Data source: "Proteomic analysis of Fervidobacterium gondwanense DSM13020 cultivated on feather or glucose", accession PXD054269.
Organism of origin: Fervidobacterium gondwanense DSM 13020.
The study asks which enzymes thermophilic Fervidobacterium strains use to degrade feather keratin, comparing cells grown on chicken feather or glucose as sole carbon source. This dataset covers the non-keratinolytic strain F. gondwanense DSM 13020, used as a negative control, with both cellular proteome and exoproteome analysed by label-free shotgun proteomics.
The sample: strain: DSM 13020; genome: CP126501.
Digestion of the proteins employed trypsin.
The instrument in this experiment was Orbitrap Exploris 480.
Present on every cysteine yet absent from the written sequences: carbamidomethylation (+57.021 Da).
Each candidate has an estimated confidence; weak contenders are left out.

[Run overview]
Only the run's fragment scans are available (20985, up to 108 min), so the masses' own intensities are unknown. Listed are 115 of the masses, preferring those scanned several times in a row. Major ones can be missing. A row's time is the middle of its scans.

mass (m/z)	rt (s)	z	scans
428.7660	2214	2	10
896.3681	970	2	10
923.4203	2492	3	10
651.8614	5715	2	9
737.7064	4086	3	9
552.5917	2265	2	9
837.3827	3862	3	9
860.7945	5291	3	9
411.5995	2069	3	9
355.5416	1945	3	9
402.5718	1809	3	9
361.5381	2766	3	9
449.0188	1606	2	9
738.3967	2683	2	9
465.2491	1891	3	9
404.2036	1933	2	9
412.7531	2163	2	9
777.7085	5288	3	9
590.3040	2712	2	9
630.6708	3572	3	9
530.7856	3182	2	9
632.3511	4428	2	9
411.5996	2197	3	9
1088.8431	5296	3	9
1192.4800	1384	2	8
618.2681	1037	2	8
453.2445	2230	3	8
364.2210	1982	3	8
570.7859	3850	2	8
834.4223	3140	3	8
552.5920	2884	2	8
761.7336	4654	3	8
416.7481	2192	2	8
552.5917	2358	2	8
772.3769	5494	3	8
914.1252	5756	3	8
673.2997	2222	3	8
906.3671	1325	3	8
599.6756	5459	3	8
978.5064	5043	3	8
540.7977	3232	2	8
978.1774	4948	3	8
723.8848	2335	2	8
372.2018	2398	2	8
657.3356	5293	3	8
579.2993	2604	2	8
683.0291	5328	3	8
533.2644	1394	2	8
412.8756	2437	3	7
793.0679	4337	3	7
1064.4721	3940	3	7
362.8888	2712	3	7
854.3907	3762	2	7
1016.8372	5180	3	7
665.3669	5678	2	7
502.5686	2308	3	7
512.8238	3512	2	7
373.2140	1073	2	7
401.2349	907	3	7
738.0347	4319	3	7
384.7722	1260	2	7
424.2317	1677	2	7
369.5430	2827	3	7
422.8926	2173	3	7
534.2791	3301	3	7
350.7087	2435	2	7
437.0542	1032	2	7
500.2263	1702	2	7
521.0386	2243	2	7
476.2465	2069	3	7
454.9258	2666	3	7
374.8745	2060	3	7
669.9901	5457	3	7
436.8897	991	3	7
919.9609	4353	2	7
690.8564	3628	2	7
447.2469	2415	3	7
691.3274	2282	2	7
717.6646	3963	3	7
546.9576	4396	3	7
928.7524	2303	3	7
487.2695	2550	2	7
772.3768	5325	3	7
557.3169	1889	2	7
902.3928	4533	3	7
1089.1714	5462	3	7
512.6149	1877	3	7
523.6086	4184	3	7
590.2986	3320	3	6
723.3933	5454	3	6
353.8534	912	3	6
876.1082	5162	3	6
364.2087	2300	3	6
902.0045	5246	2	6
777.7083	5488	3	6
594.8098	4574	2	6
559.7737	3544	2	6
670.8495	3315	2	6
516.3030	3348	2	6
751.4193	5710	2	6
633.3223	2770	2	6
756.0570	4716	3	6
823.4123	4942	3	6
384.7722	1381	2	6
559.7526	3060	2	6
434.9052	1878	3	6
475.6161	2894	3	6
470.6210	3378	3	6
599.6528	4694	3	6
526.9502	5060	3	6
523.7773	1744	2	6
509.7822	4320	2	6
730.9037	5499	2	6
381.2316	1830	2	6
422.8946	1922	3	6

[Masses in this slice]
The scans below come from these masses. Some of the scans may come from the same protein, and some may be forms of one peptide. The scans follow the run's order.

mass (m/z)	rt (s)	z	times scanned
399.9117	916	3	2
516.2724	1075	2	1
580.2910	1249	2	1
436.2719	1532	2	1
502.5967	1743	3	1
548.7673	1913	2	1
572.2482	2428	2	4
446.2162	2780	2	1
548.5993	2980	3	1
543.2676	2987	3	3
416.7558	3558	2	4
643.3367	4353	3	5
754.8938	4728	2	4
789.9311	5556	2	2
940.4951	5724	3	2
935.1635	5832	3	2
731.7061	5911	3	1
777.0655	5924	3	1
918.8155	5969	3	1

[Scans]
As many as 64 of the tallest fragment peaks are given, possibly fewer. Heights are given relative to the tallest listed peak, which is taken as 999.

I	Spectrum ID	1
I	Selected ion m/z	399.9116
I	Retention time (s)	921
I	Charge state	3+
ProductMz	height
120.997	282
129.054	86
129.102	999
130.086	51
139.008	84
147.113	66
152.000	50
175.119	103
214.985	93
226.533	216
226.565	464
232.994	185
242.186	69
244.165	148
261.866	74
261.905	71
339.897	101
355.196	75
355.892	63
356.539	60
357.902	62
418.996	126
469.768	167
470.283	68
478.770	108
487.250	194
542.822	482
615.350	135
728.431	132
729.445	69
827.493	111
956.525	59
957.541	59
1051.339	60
Candidate sequences: {"IKEVLKDQPK": 0.99}
Protein: Probable 2,3-bisphosphoglycerate-independent phosphoglycerate mutase (apgM, A0A1M7T5P0)
Ion assignments: 129.102 y1-H2O+, 130.086 y1-NH3+, 147.113 y1+, 242.186 b2+, 244.165 y2+, 355.196 y3-NH3+, 469.768 y8-H2O++, 478.770 y8++, 487.250 y4+, 542.822 y9++, 615.350 y5+, 728.431 y6+, 827.493 y7+, 956.525 y8+

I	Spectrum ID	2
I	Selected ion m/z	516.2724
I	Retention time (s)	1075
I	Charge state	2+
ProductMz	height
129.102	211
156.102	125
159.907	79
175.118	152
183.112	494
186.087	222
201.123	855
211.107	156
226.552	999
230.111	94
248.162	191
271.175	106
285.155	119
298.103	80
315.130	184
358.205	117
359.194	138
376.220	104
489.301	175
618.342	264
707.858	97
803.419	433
Candidate sequences: unidentified

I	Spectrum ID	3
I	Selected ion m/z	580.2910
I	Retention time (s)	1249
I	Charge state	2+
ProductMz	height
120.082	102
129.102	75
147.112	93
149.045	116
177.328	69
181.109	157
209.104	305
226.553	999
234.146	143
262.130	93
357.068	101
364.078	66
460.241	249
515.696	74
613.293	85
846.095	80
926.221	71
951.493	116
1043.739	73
Candidate sequences: {"HAASVFSPESK": 0.90}
Protein: Aldose 1-epimerase (SAMN02745226_01249, A0A1M7SUL8)
Ion assignments: 120.082 imm F, 129.102 y1-H2O+, 147.112 y1+, 181.109 a2+, 209.104 b2+, 234.146 y2+, 262.130 b3-H2O+, 460.241 y4+

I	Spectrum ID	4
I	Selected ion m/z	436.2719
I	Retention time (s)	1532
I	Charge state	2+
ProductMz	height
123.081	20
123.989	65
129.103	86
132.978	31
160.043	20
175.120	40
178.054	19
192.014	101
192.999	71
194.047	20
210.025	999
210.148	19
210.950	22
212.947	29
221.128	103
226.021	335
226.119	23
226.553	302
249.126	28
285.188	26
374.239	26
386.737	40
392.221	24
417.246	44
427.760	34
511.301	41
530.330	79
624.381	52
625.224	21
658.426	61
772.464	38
Candidate sequences: {"VNKLLER": 0.90}
Protein: Probable 2,3-bisphosphoglycerate-independent phosphoglycerate mutase (apgM, A0A1M7T5P0)
Ion assignments: 175.120 y1+, 386.737 y6++, 417.246 y3+, 427.760 parent-NH3++, 530.330 y4+, 658.426 y5+, 772.464 y6+

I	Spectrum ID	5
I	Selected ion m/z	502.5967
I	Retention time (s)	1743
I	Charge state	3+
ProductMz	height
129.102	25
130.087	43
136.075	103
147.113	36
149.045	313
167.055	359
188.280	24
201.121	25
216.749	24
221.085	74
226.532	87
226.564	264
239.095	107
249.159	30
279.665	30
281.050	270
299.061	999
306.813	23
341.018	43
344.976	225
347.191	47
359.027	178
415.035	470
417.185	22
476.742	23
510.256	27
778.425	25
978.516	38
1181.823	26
Candidate sequences: {"IYNHQVQIYAEK": 0.90}
Protein: Aldose 1-epimerase (SAMN02745226_01249, A0A1M7SUL8)
Ion assignments: 129.102 y1-H2O+, 130.087 y1-NH3+, 136.075 imm Y, 147.113 y1+, 249.159 a2+, 347.191 y3+, 510.256 y4+, 978.516 y8+

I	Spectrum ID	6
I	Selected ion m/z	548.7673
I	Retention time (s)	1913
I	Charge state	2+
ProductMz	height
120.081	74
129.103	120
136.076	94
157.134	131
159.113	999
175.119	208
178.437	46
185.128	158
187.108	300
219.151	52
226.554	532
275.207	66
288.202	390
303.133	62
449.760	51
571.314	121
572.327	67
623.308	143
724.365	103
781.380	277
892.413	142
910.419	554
Candidate sequences: {"SVEGTGYDLR": 0.99}
Protein: Aldose 1-epimerase (SAMN02745226_01249, A0A1M7SUL8)
Ion assignments: 136.076 imm Y, 159.113 a2+, 175.119 y1+, 187.108 b2+, 288.202 y2+, 623.308 y5+, 724.365 y6+, 781.380 y7+, 892.413 y8-H2O+, 910.419 y8+

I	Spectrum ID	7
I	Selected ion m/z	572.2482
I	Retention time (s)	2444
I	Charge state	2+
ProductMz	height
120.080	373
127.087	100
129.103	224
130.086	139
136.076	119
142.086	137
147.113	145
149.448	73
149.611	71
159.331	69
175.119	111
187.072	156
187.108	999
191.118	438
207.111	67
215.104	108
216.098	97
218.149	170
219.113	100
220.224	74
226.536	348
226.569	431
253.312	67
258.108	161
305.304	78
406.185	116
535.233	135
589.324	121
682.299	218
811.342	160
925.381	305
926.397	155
Candidate sequences: {"AFNEFECAR": 0.99}
Protein: Probable 2,3-bisphosphoglycerate-independent phosphoglycerate mutase (apgM, A0A1M7T5P0)
Ion assignments: 120.080 imm F, 175.119 y1+, 191.118 a2+, 219.113 b2+, 406.185 y3+, 535.233 y4+, 682.299 y5+, 811.342 y6+, 925.381 y7+

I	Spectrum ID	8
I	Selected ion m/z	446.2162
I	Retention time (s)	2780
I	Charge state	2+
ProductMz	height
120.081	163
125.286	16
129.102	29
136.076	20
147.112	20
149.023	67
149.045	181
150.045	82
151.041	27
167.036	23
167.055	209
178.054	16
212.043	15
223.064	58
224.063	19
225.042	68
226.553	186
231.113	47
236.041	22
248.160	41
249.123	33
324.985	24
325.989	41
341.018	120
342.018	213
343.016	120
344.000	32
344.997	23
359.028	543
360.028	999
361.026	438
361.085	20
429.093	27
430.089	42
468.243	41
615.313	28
Candidate sequences: {"EFFGYTK": 0.90}
Protein: Aldose 1-epimerase (SAMN02745226_01249, A0A1M7SUL8)
Ion assignments: 120.081 imm F, 129.102 y1-H2O+, 136.076 imm Y, 147.112 y1+, 248.160 y2+, 249.123 a2+, 468.243 y4+, 615.313 y5+

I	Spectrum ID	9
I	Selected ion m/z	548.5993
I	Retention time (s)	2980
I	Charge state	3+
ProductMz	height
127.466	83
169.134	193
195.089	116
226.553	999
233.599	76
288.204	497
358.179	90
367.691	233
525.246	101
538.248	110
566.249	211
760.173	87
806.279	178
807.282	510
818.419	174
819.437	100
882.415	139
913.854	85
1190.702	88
Candidate sequences: {"GHSFHPVPIM(+15.99)FCAK": 0.90}
Protein: Probable 2,3-bisphosphoglycerate-independent phosphoglycerate mutase (apgM, A0A1M7T5P0)
Ion assignments: 195.089 b2+, 525.246 y4+, 566.249 b5+, 818.419 y7-CH4SO+, 882.415 y7+

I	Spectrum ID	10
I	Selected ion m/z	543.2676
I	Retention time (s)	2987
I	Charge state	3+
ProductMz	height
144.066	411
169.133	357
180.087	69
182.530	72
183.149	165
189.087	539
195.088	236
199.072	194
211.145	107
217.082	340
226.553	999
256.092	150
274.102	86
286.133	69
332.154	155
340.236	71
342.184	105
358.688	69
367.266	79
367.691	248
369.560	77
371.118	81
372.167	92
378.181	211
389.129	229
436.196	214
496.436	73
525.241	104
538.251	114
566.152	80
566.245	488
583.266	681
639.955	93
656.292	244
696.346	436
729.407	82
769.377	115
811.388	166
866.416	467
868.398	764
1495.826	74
Relative to scan 9, this peptide measures about 16.00 Da lighter. The peaks in common include scan 9's b2+, b5+ and y4+. Shifted by that mass: scan 9's y7+ to 866.416.
Candidate sequences: {"GHSFHPVPIMFCAK": 0.99}
Protein: Probable 2,3-bisphosphoglycerate-independent phosphoglycerate mutase (apgM, A0A1M7T5P0)
Ion assignments: 195.088 b2+, 332.154 b6++, 342.184 internal PIM, 372.167 internal HSF, 378.181 y3+, 525.241 y4+, 538.251 a5+, 566.245 b5+, 656.292 y5+, 769.377 y6+, 866.416 y7+
Probable co-eluting peptide: DTGDIFCTR (2+), giving 217.082 b2+, 274.102 b3+, 389.129 b4+, 436.196 y3+, 583.266 y4+, 696.346 y5+, 868.398 y7+

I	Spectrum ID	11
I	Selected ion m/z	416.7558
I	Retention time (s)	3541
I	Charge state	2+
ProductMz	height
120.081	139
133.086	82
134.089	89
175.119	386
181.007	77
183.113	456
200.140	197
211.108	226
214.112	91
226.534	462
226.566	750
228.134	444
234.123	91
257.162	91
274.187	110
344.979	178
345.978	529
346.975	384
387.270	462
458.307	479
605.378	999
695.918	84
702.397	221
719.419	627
Candidate sequences: {"LNFALVR": 0.99}
Protein: Probable 2,3-bisphosphoglycerate-independent phosphoglycerate mutase (apgM, A0A1M7T5P0)
Ion assignments: 120.081 imm F, 175.119 y1+, 200.140 a2+, 211.108 b2-NH3+, 228.134 b2+, 257.162 y2-NH3+, 274.187 y2+, 387.270 y3+, 458.307 y4+, 605.378 y5+, 702.397 y6-NH3+, 719.419 y6+

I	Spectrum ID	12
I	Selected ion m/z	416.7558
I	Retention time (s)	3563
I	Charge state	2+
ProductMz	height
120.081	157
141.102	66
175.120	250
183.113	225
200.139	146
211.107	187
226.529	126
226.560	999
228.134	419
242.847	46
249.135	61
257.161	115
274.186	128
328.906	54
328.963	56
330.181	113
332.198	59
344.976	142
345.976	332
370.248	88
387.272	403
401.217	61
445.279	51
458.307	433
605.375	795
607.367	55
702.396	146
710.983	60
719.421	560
Same precursor as scan 11 and at about the same time. Recurring here: scan 11's b2+, y1+, y2+, y3+, y4+, y5+ and y6+.
Candidate sequences: {"LNFALVR": 0.99}
Protein: Probable 2,3-bisphosphoglycerate-independent phosphoglycerate mutase (apgM, A0A1M7T5P0)
Ion assignments: 120.081 imm F, 175.120 y1+, 200.139 a2+, 211.107 b2-NH3+, 228.134 b2+, 257.161 y2-NH3+, 274.186 y2+, 332.198 internal FAL, 370.248 y3-NH3+, 387.272 y3+, 458.307 y4+, 605.375 y5+, 702.396 y6-NH3+, 719.421 y6+

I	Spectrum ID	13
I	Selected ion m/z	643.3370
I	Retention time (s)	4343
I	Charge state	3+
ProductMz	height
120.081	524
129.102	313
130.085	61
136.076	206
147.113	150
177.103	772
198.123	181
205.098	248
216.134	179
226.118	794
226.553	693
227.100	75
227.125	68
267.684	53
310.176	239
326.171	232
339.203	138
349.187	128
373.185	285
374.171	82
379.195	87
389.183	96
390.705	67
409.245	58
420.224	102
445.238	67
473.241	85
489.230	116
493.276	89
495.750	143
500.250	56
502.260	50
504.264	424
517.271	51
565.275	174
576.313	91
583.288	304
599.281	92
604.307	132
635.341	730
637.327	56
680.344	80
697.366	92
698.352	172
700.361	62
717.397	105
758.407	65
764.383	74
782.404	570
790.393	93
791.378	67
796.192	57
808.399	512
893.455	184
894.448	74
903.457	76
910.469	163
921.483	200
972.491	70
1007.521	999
Candidate sequences: {"GFSKYPQLPQFPEVYK": 0.99}
Protein: Probable 2,3-bisphosphoglycerate-independent phosphoglycerate mutase (apgM, A0A1M7T5P0)
Ion assignments: 120.081 imm F, 129.102 y1-H2O+, 130.085 y1-NH3+, 136.076 imm Y, 147.113 y1+, 177.103 a2+, 198.123 internal PQ-CO, 205.098 b2+, 216.134 internal SK, 226.118 internal PQ, 310.176 y2+, 326.171 internal PEV, 339.203 internal PQL, 373.185 internal PQF, 374.171 internal FPE, 389.183 internal YPQ, 409.245 y3+, 420.224 b4+, 473.241 internal FPEV, 495.750 y8-NH3++, 504.264 y8++, 565.275 b5-H2O+, 583.288 b5+, 599.281 internal PQFPE, 635.341 y5+, 680.344 b6+, 698.352 internal PQFPEV, 782.404 y6+, 790.393 b7-H2O+, 791.378 b7-NH3+, 808.399 b7+, 910.469 y7+, 921.483 b8+, 1007.521 y8+

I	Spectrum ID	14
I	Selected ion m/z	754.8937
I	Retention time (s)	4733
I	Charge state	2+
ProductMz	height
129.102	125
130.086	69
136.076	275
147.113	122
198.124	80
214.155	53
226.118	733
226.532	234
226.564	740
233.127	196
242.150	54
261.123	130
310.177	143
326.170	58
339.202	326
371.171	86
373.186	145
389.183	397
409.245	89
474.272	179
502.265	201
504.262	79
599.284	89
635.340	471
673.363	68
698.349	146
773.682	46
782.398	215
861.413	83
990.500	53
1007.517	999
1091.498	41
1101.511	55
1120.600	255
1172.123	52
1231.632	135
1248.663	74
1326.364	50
Compared with scan 13, this peptide measures about 419.22 Da lighter. Shared peaks include that scan's y1+, y2+, y3+, y5+, y6+, y8+ and y8++. Moved by the same mass: that scan's b6+ to 261.123 (b2+ here), b7+ to 389.183 (b3+ here), b8+ to 502.265 (b4+ here).
Candidate sequences: {"YPQLPQFPEVYK": 0.99}
Protein: Probable 2,3-bisphosphoglycerate-independent phosphoglycerate mutase (apgM, A0A1M7T5P0)
Ion assignments: 129.102 y1-H2O+, 130.086 y1-NH3+, 136.076 imm Y, 147.113 y1+, 198.124 internal PQ-CO, 214.155 internal QL-CO, 226.118 internal PQ, 233.127 a2+, 242.150 internal QL, 261.123 b2+, 310.177 y2+, 326.170 internal PEV, 339.202 internal PQL, 371.171 b3-H2O+, 373.186 internal PQF, 389.183 b3+, 409.245 y3+, 474.272 a4+, 502.265 b4+, 504.262 y8++, 599.284 internal PQFPE, 635.340 y5+, 673.363 y11++, 698.349 internal PQFPEV, 782.398 y6+, 990.500 y8-NH3+, 1007.517 y8+, 1120.600 y9+, 1231.632 y10-NH3+, 1248.663 y10+

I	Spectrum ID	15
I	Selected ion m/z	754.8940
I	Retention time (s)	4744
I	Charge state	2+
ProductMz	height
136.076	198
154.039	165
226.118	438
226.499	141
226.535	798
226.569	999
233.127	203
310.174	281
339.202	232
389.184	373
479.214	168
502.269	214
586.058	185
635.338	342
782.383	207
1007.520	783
The same precursor as scan 14 and at about the same time. Shared peaks include that scan's b3+, b4+, y2+, y5+ and y8+.
Candidate sequences: {"YPQLPQFPEVYK": 0.90}
Protein: Probable 2,3-bisphosphoglycerate-independent phosphoglycerate mutase (apgM, A0A1M7T5P0)
Ion assignments: 136.076 imm Y, 226.118 internal PQ, 233.127 a2+, 310.174 y2+, 339.202 internal PQL, 389.184 b3+, 502.269 b4+, 635.338 y5+, 1007.520 y8+

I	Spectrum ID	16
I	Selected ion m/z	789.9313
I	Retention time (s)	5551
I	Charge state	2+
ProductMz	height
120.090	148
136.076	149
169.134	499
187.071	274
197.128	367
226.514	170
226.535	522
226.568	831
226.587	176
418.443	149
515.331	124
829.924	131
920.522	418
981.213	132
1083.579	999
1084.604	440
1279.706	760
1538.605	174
Candidate sequences: {"EGIPVYEYILINR": 0.90}
Protein: Aldose 1-epimerase (SAMN02745226_01249, A0A1M7SUL8)
Ion assignments: 136.076 imm Y, 169.134 internal PV-CO, 187.071 b2+, 197.128 internal PV, 515.331 y4+, 920.522 y7+, 1083.579 y8+, 1279.706 y10+

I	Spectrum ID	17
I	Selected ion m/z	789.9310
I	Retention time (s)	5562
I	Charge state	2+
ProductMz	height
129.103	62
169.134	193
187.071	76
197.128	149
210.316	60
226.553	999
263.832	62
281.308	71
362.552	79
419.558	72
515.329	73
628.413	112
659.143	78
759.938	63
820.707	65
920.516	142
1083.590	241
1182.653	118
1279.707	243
The same precursor as scan 16 and at about the same time. The peaks in common include scan 16's b2+, y4+, y7+, y8+ and y10+.
Candidate sequences: {"EGIPVYEYILINR": 0.99}
Protein: Aldose 1-epimerase (SAMN02745226_01249, A0A1M7SUL8)
Ion assignments: 187.071 b2+, 515.329 y4+, 628.413 y5+, 920.516 y7+, 1083.590 y8+, 1182.653 y9+, 1279.707 y10+

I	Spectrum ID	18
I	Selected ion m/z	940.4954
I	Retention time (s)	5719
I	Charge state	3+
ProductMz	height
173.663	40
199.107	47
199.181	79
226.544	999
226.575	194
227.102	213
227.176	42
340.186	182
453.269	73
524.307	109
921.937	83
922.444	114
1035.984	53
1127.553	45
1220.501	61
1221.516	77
Candidate sequences: {"IIPEILALNPDVLVVTGDHSTPCAM(+15.99)K": 0.60}
Protein: Probable 2,3-bisphosphoglycerate-independent phosphoglycerate mutase (apgM, A0A1M7T5P0), if the peptide is right
Ion assignments: 199.181 a2+, 227.176 b2+, 453.269 b4+, 921.937 y17++, 922.444 y17++ 13C, 1127.553 y21++, 1220.501 y11+

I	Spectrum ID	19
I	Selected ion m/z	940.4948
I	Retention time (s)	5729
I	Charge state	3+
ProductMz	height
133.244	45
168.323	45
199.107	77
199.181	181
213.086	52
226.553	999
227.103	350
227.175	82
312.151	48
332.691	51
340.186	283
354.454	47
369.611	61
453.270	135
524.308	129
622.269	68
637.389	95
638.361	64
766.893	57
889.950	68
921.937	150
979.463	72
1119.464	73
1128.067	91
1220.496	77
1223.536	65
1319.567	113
Candidate sequences: {"IIPEILALNPDVLVVTGDHSTPCAM(+15.99)K": 0.90}
Protein: Probable 2,3-bisphosphoglycerate-independent phosphoglycerate mutase (apgM, A0A1M7T5P0)
Ion assignments: 199.181 a2+, 227.175 b2+, 340.186 internal IPE, 453.270 b4+, 524.308 internal PEILA, 622.269 y5+, 637.389 internal PEILAL, 921.937 y17++, 1119.464 y10+, 1220.496 y11+, 1319.567 y12+

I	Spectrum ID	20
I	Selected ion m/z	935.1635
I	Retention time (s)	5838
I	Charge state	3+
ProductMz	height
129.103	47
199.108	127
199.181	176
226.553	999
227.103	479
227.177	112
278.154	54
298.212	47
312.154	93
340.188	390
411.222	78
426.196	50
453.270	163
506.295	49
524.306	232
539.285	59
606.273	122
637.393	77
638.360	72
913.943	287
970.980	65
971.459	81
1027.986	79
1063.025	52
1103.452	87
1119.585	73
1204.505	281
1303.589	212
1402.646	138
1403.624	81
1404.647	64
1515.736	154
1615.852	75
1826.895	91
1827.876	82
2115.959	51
Against scan 19, the neutral mass is about 15.99 Da lighter. Shared peaks include that scan's b2+ and b4+. Moved by the same mass, divided by the ion's charge: that scan's y5+ to 606.273, y10+ to 1103.452, y11+ to 1204.505, y12+ to 1303.589, y17++ to 913.943.
Candidate sequences: {"IIPEILALNPDVLVVTGDHSTPCAMK": 0.99}
Protein: Probable 2,3-bisphosphoglycerate-independent phosphoglycerate mutase (apgM, A0A1M7T5P0)
Ion assignments: 129.103 y1-H2O+, 199.181 a2+, 227.177 b2+, 278.154 y2+, 298.212 internal ILA, 312.154 internal PDV, 340.188 internal IPE, 426.196 internal NPDV, 453.270 b4+, 524.306 internal PEILA, 606.273 y5+, 637.393 internal PEILAL, 913.943 y17++, 970.980 y18++, 1063.025 y20++, 1103.452 y10+, 1119.585 y21++, 1204.505 y11+, 1303.589 y12+, 1402.646 y13+, 1515.736 y14+, 1826.895 y17+

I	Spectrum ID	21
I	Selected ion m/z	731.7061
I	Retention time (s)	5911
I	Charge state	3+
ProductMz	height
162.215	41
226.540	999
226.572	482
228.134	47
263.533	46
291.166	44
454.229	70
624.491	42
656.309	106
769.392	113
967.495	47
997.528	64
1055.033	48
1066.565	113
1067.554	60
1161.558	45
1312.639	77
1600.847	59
Candidate sequences: {"GTIGTIHATDVMNLIMAYSGK": 0.90}
Protein: Probable 2,3-bisphosphoglycerate-independent phosphoglycerate mutase (apgM, A0A1M7T5P0)
Ion assignments: 291.166 y3+, 454.229 y4+, 656.309 y6+, 769.392 y7+, 967.495 b10+, 1066.565 b11+

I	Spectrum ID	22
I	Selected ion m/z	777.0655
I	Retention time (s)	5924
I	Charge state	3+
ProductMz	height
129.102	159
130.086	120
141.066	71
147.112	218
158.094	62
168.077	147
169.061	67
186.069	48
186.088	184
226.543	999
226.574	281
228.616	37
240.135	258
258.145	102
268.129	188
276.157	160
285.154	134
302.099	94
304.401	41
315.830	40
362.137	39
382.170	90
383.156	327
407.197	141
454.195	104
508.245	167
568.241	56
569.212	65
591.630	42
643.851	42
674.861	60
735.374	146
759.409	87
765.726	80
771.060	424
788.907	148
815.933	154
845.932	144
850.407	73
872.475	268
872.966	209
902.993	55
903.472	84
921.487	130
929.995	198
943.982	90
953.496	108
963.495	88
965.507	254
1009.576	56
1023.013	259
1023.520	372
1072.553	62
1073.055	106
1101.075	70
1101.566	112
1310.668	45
Candidate sequences: {"QGVDADINGLRQVLDNLTMEK": 0.99}
Ion assignments: 129.102 y1-H2O+, 130.086 y1-NH3+, 147.112 y1+, 158.094 a2+, 168.077 b2-H2O+, 169.061 b2-NH3+, 186.088 b2+, 258.145 y2-H2O+, 268.129 b3-NH3+, 276.157 y2+, 285.154 b3+, 302.099 internal DAD, 362.137 internal TME, 382.170 b4-H2O+, 383.156 b4-NH3+, 407.197 y3+, 454.195 b5-NH3+, 508.245 y4+, 568.241 b6-H2O+, 569.212 b6-NH3+, 674.861 b13-H2O++, 735.374 y6+, 771.060 parent-H2O+++, 788.907 b15-H2O++, 815.933 y14++, 845.932 b16-H2O++, 850.407 y7+, 872.475 y15++, 921.487 y16-NH3++, 929.995 y16++, 953.496 b18-NH3++, 963.495 y8+, 965.507 y17++, 1023.013 y18++, 1023.520 y18++ 13C, 1072.553 y19++, 1073.055 y19++ 13C, 1101.075 y20++

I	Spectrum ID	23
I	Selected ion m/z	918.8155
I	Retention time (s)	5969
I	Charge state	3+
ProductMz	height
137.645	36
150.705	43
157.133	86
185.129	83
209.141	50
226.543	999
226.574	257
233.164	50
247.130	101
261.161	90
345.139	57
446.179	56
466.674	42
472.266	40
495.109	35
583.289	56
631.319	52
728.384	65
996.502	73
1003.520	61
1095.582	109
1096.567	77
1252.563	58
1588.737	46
Candidate sequences: no reliable match

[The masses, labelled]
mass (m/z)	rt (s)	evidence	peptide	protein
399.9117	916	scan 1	IKEVLKDQPK	apgM
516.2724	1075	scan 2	not assigned	-
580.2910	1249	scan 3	HAASVFSPESK	Aldose 1-epimerase (A0A1M7SUL8)
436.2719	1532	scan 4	VNKLLER	apgM
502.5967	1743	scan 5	IYNHQVQIYAEK	Aldose 1-epimerase (A0A1M7SUL8)
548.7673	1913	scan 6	SVEGTGYDLR	Aldose 1-epimerase (A0A1M7SUL8)
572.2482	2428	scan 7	AFNEFECAR	apgM
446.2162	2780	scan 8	EFFGYTK	Aldose 1-epimerase (A0A1M7SUL8)
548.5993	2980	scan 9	GHSFHPVPIM(+15.99)FCAK	apgM
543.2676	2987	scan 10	GHSFHPVPIMFCAK	apgM
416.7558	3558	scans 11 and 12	LNFALVR	apgM
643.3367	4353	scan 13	GFSKYPQLPQFPEVYK	apgM
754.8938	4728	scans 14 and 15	YPQLPQFPEVYK	apgM
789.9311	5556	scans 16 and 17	EGIPVYEYILINR	Aldose 1-epimerase (A0A1M7SUL8)
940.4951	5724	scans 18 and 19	IIPEILALNPDVLVVTGDHSTPCAM(+15.99)K	apgM
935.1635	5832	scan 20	IIPEILALNPDVLVVTGDHSTPCAMK	apgM
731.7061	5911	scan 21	GTIGTIHATDVMNLIMAYSGK	apgM
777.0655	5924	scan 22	QGVDADINGLRQVLDNLTMEK	-
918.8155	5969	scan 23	not assigned	-

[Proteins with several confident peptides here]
- Scans 1, 4, 7, 9, 10, 11, 12, 13, 14, 15, 19, 20 and 21: 9 peptides of Probable 2,3-bisphosphoglycerate-independent phosphoglycerate mutase (apgM, A0A1M7T5P0). These scans cover residues 205-244, 320-359 and 368-397 of its 403 residues. Scan 18 may belong here too.
- Scans 3, 5, 6, 8, 16 and 17: 5 peptides of Aldose 1-epimerase (SAMN02745226_01249, A0A1M7SUL8). These scans cover residues 10-29, 199-210, 226-235 and 271-281 of its 357 residues.